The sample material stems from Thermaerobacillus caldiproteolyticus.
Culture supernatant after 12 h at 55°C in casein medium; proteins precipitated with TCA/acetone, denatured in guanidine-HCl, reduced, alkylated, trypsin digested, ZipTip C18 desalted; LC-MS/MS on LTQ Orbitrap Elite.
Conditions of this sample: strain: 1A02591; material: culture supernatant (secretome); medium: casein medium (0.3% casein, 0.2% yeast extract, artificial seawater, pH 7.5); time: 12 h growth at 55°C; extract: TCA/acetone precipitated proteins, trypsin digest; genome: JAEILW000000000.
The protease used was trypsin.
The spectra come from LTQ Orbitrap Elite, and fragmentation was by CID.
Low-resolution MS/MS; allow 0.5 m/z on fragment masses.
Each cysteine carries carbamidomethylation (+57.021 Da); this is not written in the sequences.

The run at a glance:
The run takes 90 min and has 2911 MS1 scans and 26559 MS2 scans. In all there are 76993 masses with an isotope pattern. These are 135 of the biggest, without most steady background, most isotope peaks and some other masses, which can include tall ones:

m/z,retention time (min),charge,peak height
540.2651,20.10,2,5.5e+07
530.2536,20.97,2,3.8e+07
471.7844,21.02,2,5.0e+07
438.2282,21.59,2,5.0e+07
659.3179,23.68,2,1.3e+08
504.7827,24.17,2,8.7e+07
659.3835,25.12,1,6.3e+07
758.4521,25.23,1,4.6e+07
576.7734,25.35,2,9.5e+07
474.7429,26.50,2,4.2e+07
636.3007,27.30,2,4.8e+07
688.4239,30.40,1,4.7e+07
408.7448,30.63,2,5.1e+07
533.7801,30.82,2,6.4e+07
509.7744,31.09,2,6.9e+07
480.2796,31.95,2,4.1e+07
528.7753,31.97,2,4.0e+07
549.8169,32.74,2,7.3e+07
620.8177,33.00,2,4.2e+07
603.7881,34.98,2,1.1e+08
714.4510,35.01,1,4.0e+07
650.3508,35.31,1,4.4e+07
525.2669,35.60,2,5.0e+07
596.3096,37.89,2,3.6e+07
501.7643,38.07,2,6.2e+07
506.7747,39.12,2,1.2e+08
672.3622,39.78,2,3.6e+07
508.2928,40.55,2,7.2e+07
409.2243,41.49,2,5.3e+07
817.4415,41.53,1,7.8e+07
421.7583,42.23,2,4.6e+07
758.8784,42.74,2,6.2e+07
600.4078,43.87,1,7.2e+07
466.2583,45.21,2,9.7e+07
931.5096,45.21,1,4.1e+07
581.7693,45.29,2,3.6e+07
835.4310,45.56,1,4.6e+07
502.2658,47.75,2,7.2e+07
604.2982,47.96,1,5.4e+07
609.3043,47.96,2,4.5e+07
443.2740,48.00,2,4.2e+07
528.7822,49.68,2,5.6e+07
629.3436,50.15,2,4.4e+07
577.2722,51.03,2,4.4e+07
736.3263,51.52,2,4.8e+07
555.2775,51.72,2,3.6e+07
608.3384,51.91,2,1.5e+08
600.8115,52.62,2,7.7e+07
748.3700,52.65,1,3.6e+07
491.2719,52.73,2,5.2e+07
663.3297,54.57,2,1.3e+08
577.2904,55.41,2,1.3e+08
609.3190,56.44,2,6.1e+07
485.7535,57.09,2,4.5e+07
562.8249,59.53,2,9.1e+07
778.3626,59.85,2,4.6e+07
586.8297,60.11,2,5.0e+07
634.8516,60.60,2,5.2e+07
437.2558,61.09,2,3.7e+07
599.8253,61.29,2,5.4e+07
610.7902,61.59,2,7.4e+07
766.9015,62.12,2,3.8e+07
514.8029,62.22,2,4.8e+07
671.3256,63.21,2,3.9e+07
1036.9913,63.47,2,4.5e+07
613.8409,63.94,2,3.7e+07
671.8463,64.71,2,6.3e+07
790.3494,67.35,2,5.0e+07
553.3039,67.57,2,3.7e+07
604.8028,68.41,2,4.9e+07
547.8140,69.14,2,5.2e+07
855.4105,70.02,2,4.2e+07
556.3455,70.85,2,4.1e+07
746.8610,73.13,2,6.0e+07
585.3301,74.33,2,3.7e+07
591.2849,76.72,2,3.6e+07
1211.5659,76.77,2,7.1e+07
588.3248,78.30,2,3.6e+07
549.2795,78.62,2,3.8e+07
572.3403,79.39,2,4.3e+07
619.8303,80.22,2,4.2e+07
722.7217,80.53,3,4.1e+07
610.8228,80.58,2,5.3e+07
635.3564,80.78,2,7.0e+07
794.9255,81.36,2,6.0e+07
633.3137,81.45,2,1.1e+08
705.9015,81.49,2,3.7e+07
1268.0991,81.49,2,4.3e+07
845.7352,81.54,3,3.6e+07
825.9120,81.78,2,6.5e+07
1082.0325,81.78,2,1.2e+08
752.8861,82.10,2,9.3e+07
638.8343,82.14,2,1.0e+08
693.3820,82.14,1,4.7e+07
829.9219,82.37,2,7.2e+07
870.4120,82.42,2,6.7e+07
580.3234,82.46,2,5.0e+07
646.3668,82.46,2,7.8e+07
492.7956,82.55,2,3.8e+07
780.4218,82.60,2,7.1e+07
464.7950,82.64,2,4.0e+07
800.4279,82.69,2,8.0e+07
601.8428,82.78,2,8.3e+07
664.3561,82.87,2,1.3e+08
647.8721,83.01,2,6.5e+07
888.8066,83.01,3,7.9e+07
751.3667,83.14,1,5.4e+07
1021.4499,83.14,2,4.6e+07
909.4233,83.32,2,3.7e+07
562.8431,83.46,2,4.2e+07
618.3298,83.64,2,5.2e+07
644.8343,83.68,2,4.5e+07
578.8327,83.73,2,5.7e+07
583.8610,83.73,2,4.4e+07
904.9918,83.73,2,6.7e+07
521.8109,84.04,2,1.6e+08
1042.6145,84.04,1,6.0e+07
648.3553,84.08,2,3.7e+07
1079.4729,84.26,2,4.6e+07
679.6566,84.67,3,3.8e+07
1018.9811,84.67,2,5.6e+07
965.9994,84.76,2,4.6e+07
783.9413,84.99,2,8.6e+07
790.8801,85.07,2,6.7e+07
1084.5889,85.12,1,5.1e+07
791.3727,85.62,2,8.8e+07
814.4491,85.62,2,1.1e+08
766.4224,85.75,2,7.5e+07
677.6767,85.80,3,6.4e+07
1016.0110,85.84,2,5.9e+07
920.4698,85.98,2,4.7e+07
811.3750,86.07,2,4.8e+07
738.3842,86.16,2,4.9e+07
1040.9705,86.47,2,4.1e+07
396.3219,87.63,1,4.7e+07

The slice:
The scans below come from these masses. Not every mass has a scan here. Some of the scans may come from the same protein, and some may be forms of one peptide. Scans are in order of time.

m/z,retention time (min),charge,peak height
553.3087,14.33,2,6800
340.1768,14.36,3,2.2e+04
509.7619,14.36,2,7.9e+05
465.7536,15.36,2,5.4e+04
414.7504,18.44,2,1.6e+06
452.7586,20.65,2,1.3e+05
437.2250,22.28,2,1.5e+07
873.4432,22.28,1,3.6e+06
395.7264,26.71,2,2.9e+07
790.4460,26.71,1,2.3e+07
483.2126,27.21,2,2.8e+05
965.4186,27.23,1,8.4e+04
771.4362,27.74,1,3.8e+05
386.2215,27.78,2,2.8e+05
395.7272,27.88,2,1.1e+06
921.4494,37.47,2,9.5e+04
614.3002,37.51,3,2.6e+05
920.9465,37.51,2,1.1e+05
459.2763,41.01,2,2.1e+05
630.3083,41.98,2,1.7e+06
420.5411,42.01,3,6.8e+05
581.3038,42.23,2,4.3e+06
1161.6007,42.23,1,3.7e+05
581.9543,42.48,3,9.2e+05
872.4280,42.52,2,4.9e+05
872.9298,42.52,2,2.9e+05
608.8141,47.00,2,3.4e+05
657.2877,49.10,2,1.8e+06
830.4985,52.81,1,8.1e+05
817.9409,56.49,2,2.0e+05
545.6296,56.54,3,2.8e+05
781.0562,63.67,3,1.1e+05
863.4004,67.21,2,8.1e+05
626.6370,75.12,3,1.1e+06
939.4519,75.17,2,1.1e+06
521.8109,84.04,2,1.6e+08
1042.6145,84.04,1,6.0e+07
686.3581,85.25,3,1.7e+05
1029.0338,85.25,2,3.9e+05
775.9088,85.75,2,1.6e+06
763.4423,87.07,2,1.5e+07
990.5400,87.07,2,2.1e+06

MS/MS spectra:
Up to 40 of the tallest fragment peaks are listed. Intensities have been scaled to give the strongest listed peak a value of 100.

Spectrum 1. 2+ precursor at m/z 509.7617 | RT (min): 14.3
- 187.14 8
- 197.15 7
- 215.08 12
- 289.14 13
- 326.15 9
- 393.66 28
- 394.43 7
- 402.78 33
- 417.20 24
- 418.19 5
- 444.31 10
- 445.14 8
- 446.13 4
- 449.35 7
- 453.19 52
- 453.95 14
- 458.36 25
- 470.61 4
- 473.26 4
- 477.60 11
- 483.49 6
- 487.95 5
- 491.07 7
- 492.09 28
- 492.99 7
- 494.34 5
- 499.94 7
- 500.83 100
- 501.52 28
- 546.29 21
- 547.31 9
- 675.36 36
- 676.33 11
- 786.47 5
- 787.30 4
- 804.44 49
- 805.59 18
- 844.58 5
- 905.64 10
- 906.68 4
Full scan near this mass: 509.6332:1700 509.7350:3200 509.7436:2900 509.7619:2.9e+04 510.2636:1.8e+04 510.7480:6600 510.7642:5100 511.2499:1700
Peptide: LTEEEKNR [99%]
From: Alpha-S2-casein (CSN1S2, P02663, Bos taurus), a common contaminant
Peaks accounted for: 187.14 a2 | 197.15 b2-H2O | 215.08 b2 | 289.14 y2 | 326.15 b3-H2O | 393.66 y6-H2O^2 | 402.78 y6^2 | 417.20 y3 | 418.19 y3 isotope | 444.31 y7-H2O^2 | 453.19 y7^2 | 473.26 b4 | 500.83 parent-H2O^2 | 501.52 parent-NH3^2 | 546.29 y4 | 547.31 y4 isotope | 675.36 y5 | 676.33 y5 isotope | 786.47 y6-H2O | 804.44 y6 | 805.59 y6 isotope | 844.58 b7

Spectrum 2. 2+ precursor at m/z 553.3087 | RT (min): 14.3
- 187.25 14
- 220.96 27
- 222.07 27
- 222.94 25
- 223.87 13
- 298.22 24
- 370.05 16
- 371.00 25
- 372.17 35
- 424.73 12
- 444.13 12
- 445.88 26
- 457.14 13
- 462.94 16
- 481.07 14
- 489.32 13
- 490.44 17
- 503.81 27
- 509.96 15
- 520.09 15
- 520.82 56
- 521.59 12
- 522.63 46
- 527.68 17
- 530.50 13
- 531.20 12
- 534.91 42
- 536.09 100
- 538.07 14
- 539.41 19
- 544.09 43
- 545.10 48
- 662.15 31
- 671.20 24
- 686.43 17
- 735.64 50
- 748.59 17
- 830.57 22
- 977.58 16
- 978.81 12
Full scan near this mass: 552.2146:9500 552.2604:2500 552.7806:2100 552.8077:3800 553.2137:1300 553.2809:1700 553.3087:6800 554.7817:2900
Peptide: KTKLTEEEK [90%]
From: Alpha-S2-casein (CSN1S2, P02663, Bos taurus), a common contaminant
Peaks accounted for: 489.32 y8^2 | 544.09 parent-H2O^2 | 748.59 y6 | 830.57 b7 | 977.58 y8

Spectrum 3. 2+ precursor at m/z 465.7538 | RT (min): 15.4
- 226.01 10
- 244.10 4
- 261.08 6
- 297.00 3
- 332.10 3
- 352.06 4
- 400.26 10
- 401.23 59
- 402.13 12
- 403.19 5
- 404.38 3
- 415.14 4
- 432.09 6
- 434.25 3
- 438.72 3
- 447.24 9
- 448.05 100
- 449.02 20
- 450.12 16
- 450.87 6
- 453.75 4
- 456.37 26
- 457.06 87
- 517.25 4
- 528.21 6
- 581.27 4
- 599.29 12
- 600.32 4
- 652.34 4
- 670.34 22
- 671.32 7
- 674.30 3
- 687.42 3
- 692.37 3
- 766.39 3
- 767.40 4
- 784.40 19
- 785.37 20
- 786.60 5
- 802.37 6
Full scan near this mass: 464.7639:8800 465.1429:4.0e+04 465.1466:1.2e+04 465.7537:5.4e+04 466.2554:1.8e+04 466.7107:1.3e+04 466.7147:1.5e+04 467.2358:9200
Peptide: EREIAANK [99%]
From: Large ribosomal subunit protein uL29 (rpmC, A0A7V9Z9W6, Thermaerobacillus caldiproteolyticus)
Peaks accounted for: 244.10 y2-NH3 | 261.08 y2 | 332.10 y3 | 401.23 y7^2 | 415.14 b3 | 457.06 parent-H2O^2 | 528.21 b4 | 581.27 b5-H2O | 599.29 b5 | 600.32 b5 isotope | 652.34 b6-H2O | 670.34 b6 | 671.32 b6 isotope | 766.39 b7-H2O | 767.40 b7-NH3 | 784.40 b7

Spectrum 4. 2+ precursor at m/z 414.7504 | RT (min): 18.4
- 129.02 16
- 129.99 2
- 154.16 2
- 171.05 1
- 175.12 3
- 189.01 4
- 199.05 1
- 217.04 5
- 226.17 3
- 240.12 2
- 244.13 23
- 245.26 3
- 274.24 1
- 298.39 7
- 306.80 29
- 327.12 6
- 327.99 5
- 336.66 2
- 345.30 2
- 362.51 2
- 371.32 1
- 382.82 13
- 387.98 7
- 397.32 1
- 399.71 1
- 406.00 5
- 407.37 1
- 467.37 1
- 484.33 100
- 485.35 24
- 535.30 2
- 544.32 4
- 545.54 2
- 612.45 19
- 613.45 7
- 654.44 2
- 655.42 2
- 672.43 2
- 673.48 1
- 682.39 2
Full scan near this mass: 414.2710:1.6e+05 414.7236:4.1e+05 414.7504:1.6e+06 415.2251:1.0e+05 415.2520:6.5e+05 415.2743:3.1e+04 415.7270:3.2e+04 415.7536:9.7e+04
Peptide: EQILAVR [25%]
From: N-acetylglucosamine kinase-like BadF-type ATPase (HNR31_003206, A0A7V9Z9E3, Thermaerobacillus caldiproteolyticus), if the peptide is right
Peaks accounted for: 175.12 y1 | 240.12 b2-H2O | 327.12 y3-H2O | 345.30 y3 | 406.00 parent-H2O^2 | 484.33 b4 | 485.35 b4 isotope | 654.44 b6

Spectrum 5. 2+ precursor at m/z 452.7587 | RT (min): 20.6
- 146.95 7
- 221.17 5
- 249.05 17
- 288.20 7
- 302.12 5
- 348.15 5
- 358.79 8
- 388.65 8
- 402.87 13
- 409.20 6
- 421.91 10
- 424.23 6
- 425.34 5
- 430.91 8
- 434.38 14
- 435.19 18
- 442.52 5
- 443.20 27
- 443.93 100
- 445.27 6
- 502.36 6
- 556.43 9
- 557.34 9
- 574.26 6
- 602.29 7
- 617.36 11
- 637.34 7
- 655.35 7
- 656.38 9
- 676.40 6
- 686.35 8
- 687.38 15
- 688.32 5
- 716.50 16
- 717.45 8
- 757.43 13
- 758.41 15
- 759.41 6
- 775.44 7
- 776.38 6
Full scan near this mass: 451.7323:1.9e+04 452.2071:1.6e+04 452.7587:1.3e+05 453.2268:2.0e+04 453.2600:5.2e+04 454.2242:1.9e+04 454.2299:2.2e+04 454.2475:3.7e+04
Peptide: unidentified

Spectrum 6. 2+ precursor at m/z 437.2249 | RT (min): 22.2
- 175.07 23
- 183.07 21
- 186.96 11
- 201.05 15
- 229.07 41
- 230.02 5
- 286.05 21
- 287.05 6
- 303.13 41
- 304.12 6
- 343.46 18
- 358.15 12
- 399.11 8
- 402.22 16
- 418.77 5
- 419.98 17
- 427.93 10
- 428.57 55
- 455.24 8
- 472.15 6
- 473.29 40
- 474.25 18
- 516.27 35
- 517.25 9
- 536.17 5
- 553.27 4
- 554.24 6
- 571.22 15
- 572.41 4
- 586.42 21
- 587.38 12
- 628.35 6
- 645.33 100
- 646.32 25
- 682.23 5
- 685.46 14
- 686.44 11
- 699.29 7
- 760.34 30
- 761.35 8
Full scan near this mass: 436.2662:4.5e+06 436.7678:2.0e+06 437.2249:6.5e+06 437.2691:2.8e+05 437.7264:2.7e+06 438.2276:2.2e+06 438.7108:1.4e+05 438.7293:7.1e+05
Peptide: LDENVQR [99%]
From: Protease I (HNR31_002884, A0A7V9Z8T5, Thermaerobacillus caldiproteolyticus)
Peaks accounted for: 175.07 y1 | 201.05 a2 | 229.07 b2 | 286.05 y2-NH3 | 303.13 y2 | 358.15 b3 | 402.22 y3 | 428.57 parent-H2O^2 | 455.24 b4-NH3 | 472.15 b4 | 516.27 y4 | 517.25 y4 isotope | 553.27 b5-H2O | 554.24 b5-NH3 | 571.22 b5 | 572.41 b5 isotope | 628.35 y5-NH3 | 645.33 y5 | 646.32 y5 isotope | 682.23 b6-NH3 | 699.29 b6 | 760.34 y6 | 761.35 y6 isotope

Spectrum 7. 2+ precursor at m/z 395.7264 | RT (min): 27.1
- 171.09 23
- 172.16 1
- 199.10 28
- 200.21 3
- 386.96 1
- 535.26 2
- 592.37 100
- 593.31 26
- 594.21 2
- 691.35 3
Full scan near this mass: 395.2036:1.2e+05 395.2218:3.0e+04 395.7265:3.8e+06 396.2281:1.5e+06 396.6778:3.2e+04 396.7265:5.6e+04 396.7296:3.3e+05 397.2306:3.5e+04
Peptide: VVGYQPK [99%]
From: Thioredoxin (HNR31_000484, A0A7V9Z462, Thermaerobacillus caldiproteolyticus)
Peaks accounted for: 171.09 a2 | 199.10 b2 | 535.26 y4 | 592.37 y5 | 593.31 y5 isotope | 691.35 y6

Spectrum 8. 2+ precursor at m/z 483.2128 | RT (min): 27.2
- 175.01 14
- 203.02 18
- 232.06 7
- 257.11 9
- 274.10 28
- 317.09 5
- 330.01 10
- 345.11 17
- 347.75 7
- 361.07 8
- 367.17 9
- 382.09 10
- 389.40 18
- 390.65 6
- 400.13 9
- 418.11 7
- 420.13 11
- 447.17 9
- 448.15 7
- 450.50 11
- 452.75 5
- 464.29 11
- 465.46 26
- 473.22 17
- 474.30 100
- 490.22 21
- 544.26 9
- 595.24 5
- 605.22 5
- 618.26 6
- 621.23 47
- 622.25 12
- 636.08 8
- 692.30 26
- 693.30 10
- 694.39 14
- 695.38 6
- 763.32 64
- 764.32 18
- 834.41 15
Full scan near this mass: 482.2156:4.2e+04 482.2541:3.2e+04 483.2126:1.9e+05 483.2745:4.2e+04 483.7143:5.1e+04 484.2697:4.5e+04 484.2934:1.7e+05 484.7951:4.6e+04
Peptide: MAAAMEEGR [99%]
From: acetyl-CoA C-acetyltransferase (HNR31_002969, A0A7W0C0Y2, Thermaerobacillus caldiproteolyticus)
Peaks accounted for: 175.01 y1 or a2 | 203.02 b2 | 232.06 y2 | 274.10 b3 | 317.09 a4 | 345.11 b4 | 361.07 y3 | 382.09 y7^2 | 473.22 y4-NH3 | 474.30 parent-H2O^2 | 490.22 y4 | 605.22 b6 | 621.23 y5 | 622.25 y5 isotope | 692.30 y6 | 693.30 y6 isotope | 763.32 y7 | 764.32 y7 isotope | 834.41 y8

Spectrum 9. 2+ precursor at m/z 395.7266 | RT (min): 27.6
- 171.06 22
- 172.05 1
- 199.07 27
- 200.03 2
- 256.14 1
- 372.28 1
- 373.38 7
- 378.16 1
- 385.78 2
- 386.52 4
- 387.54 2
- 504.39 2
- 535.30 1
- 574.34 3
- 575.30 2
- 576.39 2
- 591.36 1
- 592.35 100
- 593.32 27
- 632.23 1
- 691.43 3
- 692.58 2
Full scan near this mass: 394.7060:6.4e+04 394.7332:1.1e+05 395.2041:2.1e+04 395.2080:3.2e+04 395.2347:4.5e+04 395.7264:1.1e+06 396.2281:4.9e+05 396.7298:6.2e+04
The same precursor as scan 7. Recurring here: that scan's b2, y5 and y6.
Peptide: VVGYQPK [99%]
From: Thioredoxin (HNR31_000484, A0A7V9Z462, Thermaerobacillus caldiproteolyticus)
Peaks accounted for: 171.06 a2 | 199.07 b2 | 372.28 y3 | 574.34 y5-H2O | 592.35 y5 | 593.32 y5 isotope | 691.43 y6 | 692.58 y6 isotope

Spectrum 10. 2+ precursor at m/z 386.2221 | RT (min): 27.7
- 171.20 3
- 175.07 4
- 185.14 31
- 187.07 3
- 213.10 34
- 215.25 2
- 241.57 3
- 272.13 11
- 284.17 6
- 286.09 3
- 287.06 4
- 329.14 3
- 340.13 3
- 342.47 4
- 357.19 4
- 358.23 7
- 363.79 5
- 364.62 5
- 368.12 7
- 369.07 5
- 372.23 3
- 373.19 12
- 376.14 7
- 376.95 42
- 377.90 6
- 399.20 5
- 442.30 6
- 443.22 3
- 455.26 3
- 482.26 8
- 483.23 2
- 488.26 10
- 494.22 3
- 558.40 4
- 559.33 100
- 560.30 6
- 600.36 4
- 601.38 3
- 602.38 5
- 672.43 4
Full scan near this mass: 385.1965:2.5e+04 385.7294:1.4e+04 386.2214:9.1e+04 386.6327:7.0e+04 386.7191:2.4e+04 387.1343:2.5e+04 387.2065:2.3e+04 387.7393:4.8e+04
Peptide: VLADPTR [90%]
From: ArsR family transcriptional regulator (HNR31_002568, A0A7V9Z828, Thermaerobacillus caldiproteolyticus)
Peaks accounted for: 175.07 y1 | 185.14 a2 | 213.10 b2 | 284.17 b3 | 373.19 y3 | 376.95 parent-H2O^2 | 399.20 b4 | 488.26 y4 | 559.33 y5 | 560.30 y5 isotope | 672.43 y6

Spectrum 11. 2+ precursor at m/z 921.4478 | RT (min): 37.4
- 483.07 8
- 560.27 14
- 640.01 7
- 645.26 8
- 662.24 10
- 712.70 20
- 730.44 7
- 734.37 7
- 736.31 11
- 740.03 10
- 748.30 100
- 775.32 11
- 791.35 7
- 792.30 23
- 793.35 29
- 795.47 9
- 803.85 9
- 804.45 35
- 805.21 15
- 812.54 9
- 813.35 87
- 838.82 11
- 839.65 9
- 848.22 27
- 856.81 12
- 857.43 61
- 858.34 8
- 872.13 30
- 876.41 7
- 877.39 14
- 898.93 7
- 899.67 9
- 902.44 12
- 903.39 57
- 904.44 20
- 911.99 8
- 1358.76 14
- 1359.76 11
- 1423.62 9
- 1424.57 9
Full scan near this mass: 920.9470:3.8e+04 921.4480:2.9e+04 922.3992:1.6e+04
Peptide: TDEHPRPQTTMEALSK at M+1 [90%]
From: acetyl-CoA C-acetyltransferase (HNR31_002969, A0A7W0C0Y2, Thermaerobacillus caldiproteolyticus)
Peaks accounted for: 483.07 b4 | 736.31 b6 | 748.30 y13^2 or b13^2 | 804.45 b14^2 | 813.35 y14^2 | 911.99 parent-H2O^2 | 1358.76 y12 | 1359.76 y12 isotope | 1423.62 b12 | 1424.57 b12 isotope

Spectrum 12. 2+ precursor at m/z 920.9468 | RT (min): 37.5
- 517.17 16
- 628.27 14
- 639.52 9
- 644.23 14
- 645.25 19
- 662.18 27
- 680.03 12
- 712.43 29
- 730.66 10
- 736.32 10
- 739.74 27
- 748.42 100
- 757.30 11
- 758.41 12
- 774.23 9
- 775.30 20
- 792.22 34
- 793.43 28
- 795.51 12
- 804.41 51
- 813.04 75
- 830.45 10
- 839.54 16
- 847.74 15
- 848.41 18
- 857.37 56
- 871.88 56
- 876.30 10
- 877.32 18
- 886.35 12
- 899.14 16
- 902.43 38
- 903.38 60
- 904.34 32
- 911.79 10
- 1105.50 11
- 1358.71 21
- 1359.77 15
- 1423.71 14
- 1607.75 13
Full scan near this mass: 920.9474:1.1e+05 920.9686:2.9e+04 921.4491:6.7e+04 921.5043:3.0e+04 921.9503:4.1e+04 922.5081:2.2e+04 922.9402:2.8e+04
Peptide: TDEHPRPQTTMEALSK [90%]
From: acetyl-CoA C-acetyltransferase (HNR31_002969, A0A7W0C0Y2, Thermaerobacillus caldiproteolyticus)
Peaks accounted for: 680.03 y12^2 | 712.43 b12^2 | 736.32 b6 | 748.42 y13^2 | 804.41 b14^2 | 813.04 y14^2 | 911.79 parent-H2O^2 | 1105.50 y10 | 1358.71 y12 | 1359.77 y12 isotope | 1423.71 b12 | 1607.75 b14

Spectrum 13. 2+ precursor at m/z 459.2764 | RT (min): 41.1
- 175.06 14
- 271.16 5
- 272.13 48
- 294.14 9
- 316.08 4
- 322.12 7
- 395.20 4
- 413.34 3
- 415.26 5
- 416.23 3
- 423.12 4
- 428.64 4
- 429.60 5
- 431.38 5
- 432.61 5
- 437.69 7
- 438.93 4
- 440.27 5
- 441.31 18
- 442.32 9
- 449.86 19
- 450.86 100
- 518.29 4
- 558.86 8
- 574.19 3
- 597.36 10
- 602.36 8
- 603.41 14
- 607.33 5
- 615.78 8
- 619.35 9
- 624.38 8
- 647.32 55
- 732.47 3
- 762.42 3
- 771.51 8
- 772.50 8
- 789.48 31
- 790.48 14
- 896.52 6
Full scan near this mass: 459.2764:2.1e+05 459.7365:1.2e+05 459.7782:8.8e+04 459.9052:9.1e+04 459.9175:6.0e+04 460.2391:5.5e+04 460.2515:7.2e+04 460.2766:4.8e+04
Peptide: KGEPIVFK [99%]
From: acetyl-CoA C-acetyltransferase (HNR31_002969, A0A7W0C0Y2, Thermaerobacillus caldiproteolyticus)
Peaks accounted for: 294.14 y2 | 603.41 y5 | 607.33 b6-NH3 | 624.38 b6 | 732.47 y6 | 789.48 y7 | 790.48 y7 isotope

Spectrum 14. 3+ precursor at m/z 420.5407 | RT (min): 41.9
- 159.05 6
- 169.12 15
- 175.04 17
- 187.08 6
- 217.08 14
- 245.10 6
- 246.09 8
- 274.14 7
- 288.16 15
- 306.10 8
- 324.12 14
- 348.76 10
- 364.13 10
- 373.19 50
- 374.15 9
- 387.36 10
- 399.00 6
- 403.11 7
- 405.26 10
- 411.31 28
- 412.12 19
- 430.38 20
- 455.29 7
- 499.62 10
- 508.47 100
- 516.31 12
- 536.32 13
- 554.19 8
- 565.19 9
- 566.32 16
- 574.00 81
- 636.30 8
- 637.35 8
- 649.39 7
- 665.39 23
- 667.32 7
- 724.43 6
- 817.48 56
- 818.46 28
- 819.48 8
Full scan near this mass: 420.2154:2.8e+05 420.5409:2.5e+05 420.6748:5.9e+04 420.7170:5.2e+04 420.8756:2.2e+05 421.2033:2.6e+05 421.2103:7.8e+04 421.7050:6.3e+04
Peptide: LMNHDLYPEK [99%]
From: NADPH-dependent 7-cyano-7-deazaguanine reductase (queF, A0A7V9Z559, Thermaerobacillus caldiproteolyticus)
Peaks accounted for: 187.08 y3^2 | 217.08 a2 | 245.10 b2 | 306.10 b5^2 | 373.19 y3 | 374.15 y3 isotope | 508.47 y8^2 | 536.32 y4 | 574.00 y9^2 | 649.39 y5 | 724.43 b6

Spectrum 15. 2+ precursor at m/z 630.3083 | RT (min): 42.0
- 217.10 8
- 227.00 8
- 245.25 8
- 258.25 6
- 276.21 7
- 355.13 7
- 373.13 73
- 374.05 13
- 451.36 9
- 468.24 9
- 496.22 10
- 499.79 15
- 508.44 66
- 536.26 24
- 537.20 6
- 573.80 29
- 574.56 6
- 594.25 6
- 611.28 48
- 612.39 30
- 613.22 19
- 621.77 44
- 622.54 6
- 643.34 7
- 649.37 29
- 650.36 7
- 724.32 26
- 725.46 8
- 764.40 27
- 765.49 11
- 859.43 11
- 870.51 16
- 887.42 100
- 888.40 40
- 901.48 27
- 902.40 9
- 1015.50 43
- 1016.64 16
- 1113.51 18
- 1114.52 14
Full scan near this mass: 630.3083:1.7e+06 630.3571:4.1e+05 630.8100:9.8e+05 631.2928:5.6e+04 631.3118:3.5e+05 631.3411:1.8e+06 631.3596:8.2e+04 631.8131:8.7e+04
The same neutral mass as scan 14, at another charge and at about the same time. Shared peaks include scan 14's b2, b6, y3, y4, y5, y8^2 and y9^2.
Peptide: LMNHDLYPEK [99%]
From: NADPH-dependent 7-cyano-7-deazaguanine reductase (queF, A0A7V9Z559, Thermaerobacillus caldiproteolyticus)
Peaks accounted for: 217.10 a2 | 227.00 b2-H2O | 245.25 b2 | 258.25 y2-H2O | 276.21 y2 | 355.13 y3-H2O | 373.13 y3 | 374.05 y3 isotope | 451.36 y7^2 | 468.24 a4 | 496.22 b4 | 508.44 y8^2 | 536.26 y4 | 537.20 y4 isotope | 573.80 y9^2 | 594.25 b5-NH3 | 611.28 b5 | 621.77 parent-H2O^2 | 649.37 y5 | 650.36 y5 isotope | 724.32 b6 | 725.46 b6 isotope | 764.40 y6 | 765.49 y6 isotope | 859.43 a7 | 887.42 b7 | 888.40 b7 isotope | 901.48 y7 | 902.40 y7 isotope | 1015.50 y8 | 1016.64 y8 isotope | 1113.51 b9 | 1114.52 b9 isotope

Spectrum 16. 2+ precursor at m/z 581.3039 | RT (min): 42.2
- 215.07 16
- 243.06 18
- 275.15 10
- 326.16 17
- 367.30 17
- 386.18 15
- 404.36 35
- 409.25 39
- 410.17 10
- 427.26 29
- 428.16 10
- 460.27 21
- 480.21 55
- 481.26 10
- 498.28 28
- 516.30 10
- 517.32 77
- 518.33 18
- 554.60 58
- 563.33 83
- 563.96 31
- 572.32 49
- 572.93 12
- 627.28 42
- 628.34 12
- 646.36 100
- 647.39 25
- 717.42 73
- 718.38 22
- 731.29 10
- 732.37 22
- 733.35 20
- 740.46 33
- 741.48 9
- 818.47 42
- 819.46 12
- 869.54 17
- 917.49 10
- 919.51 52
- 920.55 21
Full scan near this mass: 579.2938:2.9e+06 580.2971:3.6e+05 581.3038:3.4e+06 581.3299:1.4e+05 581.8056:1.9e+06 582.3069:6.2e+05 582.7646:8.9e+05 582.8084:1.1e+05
Peptide: ELTTAEIEQK [99%]
From: Large ribosomal subunit protein uL29 (rpmC, A0A7V9Z9W6, Thermaerobacillus caldiproteolyticus)
Peaks accounted for: 215.07 a2 | 243.06 b2 | 275.15 y2 | 326.16 b3-H2O | 386.18 y3-H2O | 404.36 y3 | 427.26 b4-H2O | 428.16 b4-H2O isotope | 460.27 y8^2 | 498.28 b5-H2O | 516.30 b5 | 517.32 y4 | 518.33 y4 isotope | 572.32 parent-H2O^2 | 627.28 b6-H2O | 646.36 y5 | 647.39 y5 isotope | 717.42 y6 | 718.38 y6 isotope | 740.46 b7-H2O | 741.48 b7-H2O isotope | 818.47 y7 | 819.46 y7 isotope | 869.54 b8-H2O | 919.51 y8 | 920.55 y8 isotope

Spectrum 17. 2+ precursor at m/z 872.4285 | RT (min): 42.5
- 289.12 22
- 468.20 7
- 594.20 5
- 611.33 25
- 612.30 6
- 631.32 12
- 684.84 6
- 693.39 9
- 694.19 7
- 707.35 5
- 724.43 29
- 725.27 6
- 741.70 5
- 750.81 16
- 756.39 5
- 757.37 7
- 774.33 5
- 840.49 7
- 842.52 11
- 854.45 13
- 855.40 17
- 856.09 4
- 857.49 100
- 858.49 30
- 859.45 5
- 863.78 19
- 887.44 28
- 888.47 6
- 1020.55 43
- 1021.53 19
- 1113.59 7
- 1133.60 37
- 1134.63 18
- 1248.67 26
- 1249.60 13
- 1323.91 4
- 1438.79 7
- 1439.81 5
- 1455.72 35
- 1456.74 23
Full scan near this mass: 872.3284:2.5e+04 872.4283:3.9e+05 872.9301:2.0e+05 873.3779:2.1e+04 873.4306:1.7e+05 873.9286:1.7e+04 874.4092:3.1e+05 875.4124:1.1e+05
Compared with scan 15, this peptide measures about 484.24 Da heavier. Recurring here: that scan's b5, b6, b7 and b9. Moved by the same mass, divided by the ion's charge: scan 15's y3 to 857.49 (y7 here), y4 to 1020.55 (y8 here), y5 to 1133.60 (y9 here), y6 to 1248.67 (y10 here), y7^2 to 693.39 (y11^2 here).
Peptide: LMNHDLYPEKVDNR [99%]
From: NADPH-dependent 7-cyano-7-deazaguanine reductase (queF, A0A7V9Z559, Thermaerobacillus caldiproteolyticus)
Peaks accounted for: 289.12 y2 | 468.20 a4 | 594.20 b5-NH3 | 611.33 b5 | 612.30 b5 isotope | 631.32 y5 | 693.39 y11^2 | 707.35 b6-NH3 | 724.43 b6 | 725.27 b6 isotope | 750.81 y12^2 | 840.49 y7-NH3 | 857.49 y7 | 858.49 y7 isotope | 863.78 parent-H2O^2 | 887.44 b7 | 888.47 b7 isotope | 1020.55 y8 | 1021.53 y8 isotope | 1113.59 b9 | 1133.60 y9 | 1134.63 y9 isotope | 1248.67 y10 | 1249.60 y10 isotope | 1438.79 b12-NH3 | 1439.81 b12-NH3 isotope | 1455.72 b12 | 1456.74 b12 isotope

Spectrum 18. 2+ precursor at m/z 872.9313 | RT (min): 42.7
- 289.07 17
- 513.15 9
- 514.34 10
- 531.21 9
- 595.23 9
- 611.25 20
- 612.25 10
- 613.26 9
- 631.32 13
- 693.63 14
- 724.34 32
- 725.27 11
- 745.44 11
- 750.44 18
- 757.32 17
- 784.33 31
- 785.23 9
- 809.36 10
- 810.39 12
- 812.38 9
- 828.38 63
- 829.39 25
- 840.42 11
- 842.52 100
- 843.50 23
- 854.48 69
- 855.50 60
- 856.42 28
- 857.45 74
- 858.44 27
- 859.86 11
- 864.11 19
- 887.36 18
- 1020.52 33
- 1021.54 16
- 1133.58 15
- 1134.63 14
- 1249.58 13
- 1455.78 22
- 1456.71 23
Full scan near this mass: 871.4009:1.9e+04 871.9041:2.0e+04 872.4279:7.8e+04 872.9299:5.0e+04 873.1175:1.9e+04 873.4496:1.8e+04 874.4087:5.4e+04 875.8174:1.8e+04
Peptide: LMNHDLYPEKVDNR at M+1 [99%]
From: NADPH-dependent 7-cyano-7-deazaguanine reductase (queF, A0A7V9Z559, Thermaerobacillus caldiproteolyticus)
Peaks accounted for: 289.07 y2 | 611.25 b5 | 612.25 b5 isotope | 631.32 y5 | 693.63 y11^2 | 724.34 b6 | 725.27 b6 isotope | 750.44 y12^2 | 840.42 y7-NH3 | 857.45 y7 | 858.44 y7 isotope | 887.36 b7 | 1020.52 y8 | 1021.54 y8 isotope | 1133.58 y9 | 1134.63 y9 isotope | 1455.78 b12 | 1456.71 b12 isotope

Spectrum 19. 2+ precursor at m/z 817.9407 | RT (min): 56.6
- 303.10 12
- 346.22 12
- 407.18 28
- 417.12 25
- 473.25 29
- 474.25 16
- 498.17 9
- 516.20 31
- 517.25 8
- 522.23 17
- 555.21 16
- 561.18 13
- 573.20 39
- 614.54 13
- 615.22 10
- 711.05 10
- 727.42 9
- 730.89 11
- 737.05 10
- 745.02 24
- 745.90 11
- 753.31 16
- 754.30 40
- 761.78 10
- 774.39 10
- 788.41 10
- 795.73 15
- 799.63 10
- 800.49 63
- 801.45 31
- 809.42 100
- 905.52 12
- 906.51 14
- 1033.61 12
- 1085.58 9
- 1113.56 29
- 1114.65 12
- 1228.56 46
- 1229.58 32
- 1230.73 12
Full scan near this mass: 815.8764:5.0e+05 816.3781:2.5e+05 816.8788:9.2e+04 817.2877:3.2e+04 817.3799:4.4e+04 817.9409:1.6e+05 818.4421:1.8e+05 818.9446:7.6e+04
Compared with scan 1, this peptide measures about 616.36 Da heavier. Shared peaks include scan 1's b4. Moved by the same mass, divided by the ion's charge: that scan's y2 to 905.52 (y7 here), y3 to 1033.61 (y8 here), y6^2 to 711.05 (y11^2 here).
Peptide: LTEEEKNRLN[+0.9840]FLK [98%]
From: Alpha-S2-casein (CSN1S2, P02663, Bos taurus), a common contaminant
Peaks accounted for: 407.18 y3 | 473.25 b4 | 522.23 y4 | 711.05 y11^2 | 745.02 b12^2 | 774.39 y6-NH3 | 905.52 y7 | 1033.61 y8 | 1085.58 a9 | 1113.56 b9 | 1114.65 b9 isotope | 1228.56 b10 | 1229.58 b10 isotope

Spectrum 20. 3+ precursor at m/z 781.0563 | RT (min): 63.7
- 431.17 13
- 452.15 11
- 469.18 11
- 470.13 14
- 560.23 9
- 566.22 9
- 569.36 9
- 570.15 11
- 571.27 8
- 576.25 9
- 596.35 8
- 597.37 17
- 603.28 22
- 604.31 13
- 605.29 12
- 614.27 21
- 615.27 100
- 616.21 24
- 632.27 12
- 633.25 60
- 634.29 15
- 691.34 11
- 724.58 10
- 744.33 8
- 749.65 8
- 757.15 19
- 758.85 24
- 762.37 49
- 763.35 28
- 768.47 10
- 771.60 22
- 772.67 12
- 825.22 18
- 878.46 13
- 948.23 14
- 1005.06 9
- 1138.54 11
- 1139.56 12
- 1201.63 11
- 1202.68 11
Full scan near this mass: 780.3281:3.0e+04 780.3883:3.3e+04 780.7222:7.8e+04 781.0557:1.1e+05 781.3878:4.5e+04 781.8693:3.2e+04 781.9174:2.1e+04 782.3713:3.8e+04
Peptide: APYLMDRPEKPYSSTPPSFR at M+2 [80%]
From: acetyl-CoA C-acetyltransferase (HNR31_002969, A0A7W0C0Y2, Thermaerobacillus caldiproteolyticus), if the peptide is right
Peaks accounted for: 570.15 y10^2 | 576.25 b5 | 603.28 y5 | 691.34 b6 | 724.58 y18^3 | 825.22 y14^2 | 878.46 y8 | 948.23 y16^2 | 1138.54 y10 | 1201.63 b10

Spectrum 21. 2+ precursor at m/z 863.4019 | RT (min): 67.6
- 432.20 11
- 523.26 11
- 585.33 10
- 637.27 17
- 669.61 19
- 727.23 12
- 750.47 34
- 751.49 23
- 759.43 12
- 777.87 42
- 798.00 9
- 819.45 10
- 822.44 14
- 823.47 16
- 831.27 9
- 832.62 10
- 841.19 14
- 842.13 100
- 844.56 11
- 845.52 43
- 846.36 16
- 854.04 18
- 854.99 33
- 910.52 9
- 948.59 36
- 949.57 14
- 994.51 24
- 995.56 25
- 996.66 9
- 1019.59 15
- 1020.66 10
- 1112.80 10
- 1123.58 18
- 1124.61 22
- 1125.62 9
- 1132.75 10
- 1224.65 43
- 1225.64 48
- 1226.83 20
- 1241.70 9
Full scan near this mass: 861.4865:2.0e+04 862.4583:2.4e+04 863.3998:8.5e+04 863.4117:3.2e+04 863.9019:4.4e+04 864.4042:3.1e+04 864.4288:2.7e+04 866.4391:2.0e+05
Peptide: unassigned

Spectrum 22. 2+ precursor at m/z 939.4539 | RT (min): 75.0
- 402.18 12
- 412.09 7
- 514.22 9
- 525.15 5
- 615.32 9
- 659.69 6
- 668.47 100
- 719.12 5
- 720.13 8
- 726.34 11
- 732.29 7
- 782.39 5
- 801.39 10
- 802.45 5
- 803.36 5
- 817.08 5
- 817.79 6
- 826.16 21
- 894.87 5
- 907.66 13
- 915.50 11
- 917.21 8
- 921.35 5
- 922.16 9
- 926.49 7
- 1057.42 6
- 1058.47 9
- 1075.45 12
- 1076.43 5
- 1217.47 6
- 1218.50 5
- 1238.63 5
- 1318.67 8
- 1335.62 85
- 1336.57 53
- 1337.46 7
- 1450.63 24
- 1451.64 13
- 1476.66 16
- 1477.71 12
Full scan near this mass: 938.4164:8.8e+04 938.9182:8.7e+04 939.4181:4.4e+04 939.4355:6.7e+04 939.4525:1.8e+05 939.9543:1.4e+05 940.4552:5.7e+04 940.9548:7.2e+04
Peptide: GGISIDPYCNWGRPGTK [99%]
From: NADPH-dependent 7-cyano-7-deazaguanine reductase (queF, A0A7V9Z559, Thermaerobacillus caldiproteolyticus)
Peaks accounted for: 402.18 y4 | 525.15 b6-H2O | 615.32 y6 | 668.47 y11^2 | 782.39 y13^2 | 801.39 y7 | 802.45 y7 isotope | 803.36 b8 | 826.16 y14^2 | 915.50 y8 | 1057.42 y9-H2O | 1058.47 y9-NH3 | 1075.45 y9 | 1076.43 y9 isotope | 1238.63 y10 | 1318.67 y11-NH3 | 1335.62 y11 | 1336.57 y11 isotope | 1450.63 y12 | 1451.64 y12 isotope | 1476.66 b13 | 1477.71 b13 isotope

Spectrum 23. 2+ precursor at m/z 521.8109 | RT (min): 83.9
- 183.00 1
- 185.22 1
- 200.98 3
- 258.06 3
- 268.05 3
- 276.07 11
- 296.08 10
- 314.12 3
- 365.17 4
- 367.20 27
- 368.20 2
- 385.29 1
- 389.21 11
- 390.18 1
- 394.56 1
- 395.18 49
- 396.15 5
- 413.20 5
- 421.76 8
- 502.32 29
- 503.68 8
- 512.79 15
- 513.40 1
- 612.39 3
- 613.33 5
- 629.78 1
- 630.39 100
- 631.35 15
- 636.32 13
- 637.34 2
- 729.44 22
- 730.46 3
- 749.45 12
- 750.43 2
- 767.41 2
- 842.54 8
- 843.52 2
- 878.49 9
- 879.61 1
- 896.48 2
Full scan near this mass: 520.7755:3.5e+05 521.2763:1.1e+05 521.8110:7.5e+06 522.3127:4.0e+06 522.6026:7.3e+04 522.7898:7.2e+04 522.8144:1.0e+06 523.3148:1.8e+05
Peptide: EALVQLLEK [99%]
From: Thioredoxin (HNR31_000484, A0A7V9Z462, Thermaerobacillus caldiproteolyticus)
Peaks accounted for: 200.98 b2 | 258.06 y2-H2O | 276.07 y2 | 296.08 b3-H2O | 314.12 b3 | 365.17 y6^2 | 389.21 y3 | 390.18 y3 isotope | 395.18 b4-H2O | 396.15 b4-H2O isotope | 413.20 b4 | 421.76 y7^2 | 502.32 y4 | 512.79 parent-H2O^2 | 612.39 y5-H2O | 613.33 y5-NH3 | 630.39 y5 | 631.35 y5 isotope | 636.32 b6-H2O | 729.44 y6 | 730.46 y6 isotope | 749.45 b7-H2O | 767.41 b7 | 842.54 y7 | 843.52 y7 isotope | 878.49 b8-H2O

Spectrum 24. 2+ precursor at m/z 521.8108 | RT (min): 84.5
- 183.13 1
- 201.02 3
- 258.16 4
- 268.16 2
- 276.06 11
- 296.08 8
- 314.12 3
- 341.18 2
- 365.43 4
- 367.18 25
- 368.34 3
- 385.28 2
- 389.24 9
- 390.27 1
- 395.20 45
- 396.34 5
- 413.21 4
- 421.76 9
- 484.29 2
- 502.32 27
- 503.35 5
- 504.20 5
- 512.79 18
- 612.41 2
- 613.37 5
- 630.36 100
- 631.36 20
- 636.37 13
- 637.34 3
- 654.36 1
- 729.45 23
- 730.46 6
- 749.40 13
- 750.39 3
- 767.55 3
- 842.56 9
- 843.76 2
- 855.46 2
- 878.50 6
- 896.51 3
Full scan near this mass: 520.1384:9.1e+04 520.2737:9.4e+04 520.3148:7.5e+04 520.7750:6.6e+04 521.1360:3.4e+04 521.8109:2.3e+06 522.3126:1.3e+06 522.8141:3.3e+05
The same precursor as scan 23. Shared peaks include that scan's y2, y3, y4, y5, y6, y6^2, y7 and y7^2.
Peptide: EALVQLLEK [99%]
From: Thioredoxin (HNR31_000484, A0A7V9Z462, Thermaerobacillus caldiproteolyticus)
Peaks accounted for: 183.13 b2-H2O | 201.02 b2 | 258.16 y2-H2O | 276.06 y2 | 296.08 b3-H2O | 314.12 b3 | 365.43 y6^2 | 389.24 y3 | 390.27 y3 isotope | 395.20 b4-H2O | 396.34 b4-H2O isotope | 413.21 b4 | 421.76 y7^2 | 484.29 y4-H2O | 502.32 y4 | 503.35 y4 isotope | 512.79 parent-H2O^2 | 612.41 y5-H2O | 613.37 y5-NH3 | 630.36 y5 | 631.36 y5 isotope | 636.37 b6-H2O | 654.36 b6 | 729.45 y6 | 730.46 y6 isotope | 749.40 b7-H2O | 767.55 b7 | 842.56 y7 | 843.76 y7 isotope | 878.50 b8-H2O

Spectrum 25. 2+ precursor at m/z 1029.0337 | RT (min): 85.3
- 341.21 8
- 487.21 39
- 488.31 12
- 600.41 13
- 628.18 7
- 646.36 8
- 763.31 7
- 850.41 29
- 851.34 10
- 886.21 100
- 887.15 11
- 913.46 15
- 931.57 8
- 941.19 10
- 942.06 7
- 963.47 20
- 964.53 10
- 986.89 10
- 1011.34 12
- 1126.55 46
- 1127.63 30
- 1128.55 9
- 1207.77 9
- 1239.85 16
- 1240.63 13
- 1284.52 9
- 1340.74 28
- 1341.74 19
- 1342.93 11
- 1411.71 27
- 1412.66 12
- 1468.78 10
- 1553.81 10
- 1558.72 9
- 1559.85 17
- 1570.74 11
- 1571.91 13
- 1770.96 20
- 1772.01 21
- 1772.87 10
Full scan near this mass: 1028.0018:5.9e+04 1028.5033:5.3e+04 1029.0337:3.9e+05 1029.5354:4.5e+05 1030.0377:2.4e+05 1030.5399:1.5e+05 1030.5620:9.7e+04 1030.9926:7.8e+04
Peptide: TGQPDFATIYISYIPDKK [99%]
From: NADPH-dependent 7-cyano-7-deazaguanine reductase (queF, A0A7V9Z559, Thermaerobacillus caldiproteolyticus)
Peaks accounted for: 487.21 y4 | 488.31 y4 isotope | 600.41 y5 | 628.18 b6-H2O | 646.36 b6 | 763.31 y6 | 850.41 y7 | 851.34 y7 isotope | 886.21 y15^2 | 913.46 b9-H2O | 931.57 b9 | 941.19 y16-H2O^2 | 963.47 y8 | 964.53 y8 isotope | 1126.55 y9 | 1127.63 y9 isotope | 1239.85 y10 | 1340.74 y11 | 1341.74 y11 isotope | 1411.71 y12 | 1412.66 y12 isotope | 1558.72 y13 | 1570.74 b14 | 1571.91 b14 isotope | 1770.96 y15 | 1772.01 y15 isotope

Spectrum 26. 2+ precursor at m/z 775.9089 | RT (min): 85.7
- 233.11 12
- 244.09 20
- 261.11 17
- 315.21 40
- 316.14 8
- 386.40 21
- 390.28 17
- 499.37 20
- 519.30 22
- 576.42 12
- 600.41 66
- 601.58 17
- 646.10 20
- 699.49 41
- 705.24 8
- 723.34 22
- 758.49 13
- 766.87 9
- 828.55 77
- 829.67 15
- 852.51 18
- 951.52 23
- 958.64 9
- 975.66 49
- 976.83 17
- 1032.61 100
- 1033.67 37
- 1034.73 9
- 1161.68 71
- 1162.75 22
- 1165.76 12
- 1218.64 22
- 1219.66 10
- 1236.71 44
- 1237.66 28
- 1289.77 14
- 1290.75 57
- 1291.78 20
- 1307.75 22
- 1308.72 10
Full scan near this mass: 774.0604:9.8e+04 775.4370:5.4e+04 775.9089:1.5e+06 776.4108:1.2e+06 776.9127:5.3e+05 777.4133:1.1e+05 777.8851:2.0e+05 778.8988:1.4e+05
Peptide: FLEEGFEVTIAAPK [99%]
From: Protease I (HNR31_002884, A0A7V9Z8T5, Thermaerobacillus caldiproteolyticus)
Peaks accounted for: 233.11 a2 | 244.09 y2 | 261.11 b2 | 315.21 y3 | 386.40 y4 | 390.28 b3 | 499.37 y5 | 519.30 b4 | 576.42 b5 | 600.41 y6 | 601.58 y6 isotope | 646.10 y12^2 | 699.49 y7 | 705.24 b6-H2O | 723.34 b6 | 766.87 parent-H2O^2 | 828.55 y8 | 829.67 y8 isotope | 852.51 b7 | 951.52 b8 | 958.64 y9-NH3 | 975.66 y9 | 976.83 y9 isotope | 1032.61 y10 | 1033.67 y10 isotope | 1161.68 y11 | 1162.75 y11 isotope | 1165.76 b10 | 1218.64 b11-H2O | 1219.66 b11-H2O isotope | 1236.71 b11 | 1237.66 b11 isotope | 1289.77 b12-H2O | 1290.75 y12 | 1291.78 y12 isotope | 1307.75 b12 | 1308.72 b12 isotope

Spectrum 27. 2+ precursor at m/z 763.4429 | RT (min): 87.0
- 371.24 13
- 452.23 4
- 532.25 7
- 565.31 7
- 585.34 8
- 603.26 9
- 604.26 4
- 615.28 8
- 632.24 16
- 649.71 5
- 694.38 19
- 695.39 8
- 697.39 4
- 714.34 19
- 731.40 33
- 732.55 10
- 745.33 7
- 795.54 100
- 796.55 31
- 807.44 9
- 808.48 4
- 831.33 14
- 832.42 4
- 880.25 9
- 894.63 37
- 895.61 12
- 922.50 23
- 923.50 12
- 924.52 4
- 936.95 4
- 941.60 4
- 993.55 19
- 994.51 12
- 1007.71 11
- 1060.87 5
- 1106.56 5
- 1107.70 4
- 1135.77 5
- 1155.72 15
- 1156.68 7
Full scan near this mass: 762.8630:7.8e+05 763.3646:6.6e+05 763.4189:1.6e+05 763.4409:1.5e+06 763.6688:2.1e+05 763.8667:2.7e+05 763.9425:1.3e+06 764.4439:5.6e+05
Peptide: FNEQIVPITIPVR [99%]
From: acetyl-CoA C-acetyltransferase (HNR31_002969, A0A7W0C0Y2, Thermaerobacillus caldiproteolyticus)
Peaks accounted for: 371.24 y3 | 585.34 y5 | 615.28 b5-NH3 | 632.24 b5 | 714.34 b6-NH3 | 731.40 b6 | 732.55 b6 isotope | 795.54 y7 | 796.55 y7 isotope | 894.63 y8 | 895.61 y8 isotope | 941.60 b8 | 1007.71 y9 | 1135.77 y10 | 1155.72 b10 | 1156.68 b10 isotope

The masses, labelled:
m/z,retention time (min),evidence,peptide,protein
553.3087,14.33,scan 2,KTKLTEEEK,"CSN1S2 of Bos taurus, a contaminant"
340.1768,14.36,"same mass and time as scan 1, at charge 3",LTEEEKNR,"CSN1S2 of Bos taurus, a contaminant"
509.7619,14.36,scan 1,LTEEEKNR,"CSN1S2 of Bos taurus, a contaminant"
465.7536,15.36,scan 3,EREIAANK,rpmC
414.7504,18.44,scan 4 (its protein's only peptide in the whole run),EQILAVR (only a guess),"N-acetylglucosamine kinase-like BadF-type ATPase (A0A7V9Z9E3), if the peptide is right (rests on one peptide)"
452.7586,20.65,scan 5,no label,-
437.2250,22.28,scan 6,LDENVQR,Protease I (A0A7V9Z8T5)
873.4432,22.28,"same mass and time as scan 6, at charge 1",LDENVQR,Protease I (A0A7V9Z8T5)
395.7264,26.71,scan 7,VVGYQPK,Thioredoxin (A0A7V9Z462)
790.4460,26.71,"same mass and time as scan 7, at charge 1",VVGYQPK,Thioredoxin (A0A7V9Z462)
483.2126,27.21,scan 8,MAAAMEEGR,acetyl-CoA C-acetyltransferase (A0A7W0C0Y2)
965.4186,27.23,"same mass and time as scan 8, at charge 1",MAAAMEEGR,acetyl-CoA C-acetyltransferase (A0A7W0C0Y2)
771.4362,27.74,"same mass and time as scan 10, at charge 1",VLADPTR,ArsR family transcriptional regulator (A0A7V9Z828)
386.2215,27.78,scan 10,VLADPTR,ArsR family transcriptional regulator (A0A7V9Z828)
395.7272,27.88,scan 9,VVGYQPK,Thioredoxin (A0A7V9Z462)
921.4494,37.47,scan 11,TDEHPRPQTTMEALSK at M+1,acetyl-CoA C-acetyltransferase (A0A7W0C0Y2)
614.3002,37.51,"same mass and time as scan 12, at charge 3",TDEHPRPQTTMEALSK,acetyl-CoA C-acetyltransferase (A0A7W0C0Y2)
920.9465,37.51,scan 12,TDEHPRPQTTMEALSK,acetyl-CoA C-acetyltransferase (A0A7W0C0Y2)
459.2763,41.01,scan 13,KGEPIVFK,acetyl-CoA C-acetyltransferase (A0A7W0C0Y2)
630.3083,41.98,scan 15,LMNHDLYPEK,queF
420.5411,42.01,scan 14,LMNHDLYPEK,queF
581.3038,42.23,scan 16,ELTTAEIEQK,rpmC
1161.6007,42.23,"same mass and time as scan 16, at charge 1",ELTTAEIEQK,rpmC
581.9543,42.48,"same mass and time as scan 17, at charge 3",LMNHDLYPEKVDNR,queF
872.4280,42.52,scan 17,LMNHDLYPEKVDNR,queF
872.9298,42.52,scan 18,LMNHDLYPEKVDNR at M+1,queF
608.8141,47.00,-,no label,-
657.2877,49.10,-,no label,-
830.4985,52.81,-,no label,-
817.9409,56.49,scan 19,LTEEEKNRLN[+0.9840]FLK,"CSN1S2 of Bos taurus, a contaminant"
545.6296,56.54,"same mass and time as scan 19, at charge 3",LTEEEKNRLN[+0.9840]FLK,"CSN1S2 of Bos taurus, a contaminant"
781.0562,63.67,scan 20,APYLMDRPEKPYSSTPPSFR at M+2 (uncertain),"acetyl-CoA C-acetyltransferase (A0A7W0C0Y2), if the peptide is right"
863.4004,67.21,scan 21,no label,-
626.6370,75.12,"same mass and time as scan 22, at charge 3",GGISIDPYCNWGRPGTK,queF
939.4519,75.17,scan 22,GGISIDPYCNWGRPGTK,queF
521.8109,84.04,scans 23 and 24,EALVQLLEK,Thioredoxin (A0A7V9Z462)
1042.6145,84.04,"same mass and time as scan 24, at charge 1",EALVQLLEK,Thioredoxin (A0A7V9Z462)
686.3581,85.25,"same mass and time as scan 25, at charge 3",TGQPDFATIYISYIPDKK,queF
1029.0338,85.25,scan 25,TGQPDFATIYISYIPDKK,queF
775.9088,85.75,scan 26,FLEEGFEVTIAAPK,Protease I (A0A7V9Z8T5)
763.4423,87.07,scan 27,FNEQIVPITIPVR,acetyl-CoA C-acetyltransferase (A0A7W0C0Y2)
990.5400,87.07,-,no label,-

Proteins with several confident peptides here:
- Scans 1, 2 and 19: 3 peptides of Alpha-S2-casein (CSN1S2, P02663, Bos taurus), a common contaminant. These scans cover residues 165-180 of its 222 residues.
- Scans 3 and 16: 2 peptides of Large ribosomal subunit protein uL29 (rpmC, A0A7V9Z9W6, Thermaerobacillus caldiproteolyticus). These scans cover residues 8-17 and 59-66 of its 66 residues.
- Scans 6 and 26: 2 peptides of Protease I (HNR31_002884, A0A7V9Z8T5, Thermaerobacillus caldiproteolyticus). These scans cover residues 25-38 and 93-99 of its 183 residues.
- Scans 7, 9, 23 and 24: 2 peptides of Thioredoxin (HNR31_000484, A0A7V9Z462, Thermaerobacillus caldiproteolyticus). These scans cover residues 87-102 of its 104 residues.
- Scans 8, 11, 12, 13 and 27: 4 peptides of acetyl-CoA C-acetyltransferase (HNR31_002969, A0A7W0C0Y2, Thermaerobacillus caldiproteolyticus). These scans cover residues 182-227 of its 390 residues. Scan 20 may belong here too.
- Scans 14, 15, 17, 18, 22 and 25: 4 peptides of NADPH-dependent 7-cyano-7-deazaguanine reductase (queF, A0A7V9Z559, Thermaerobacillus caldiproteolyticus). These scans cover residues 4-21, 72-88 and 97-110 of its 110 residues.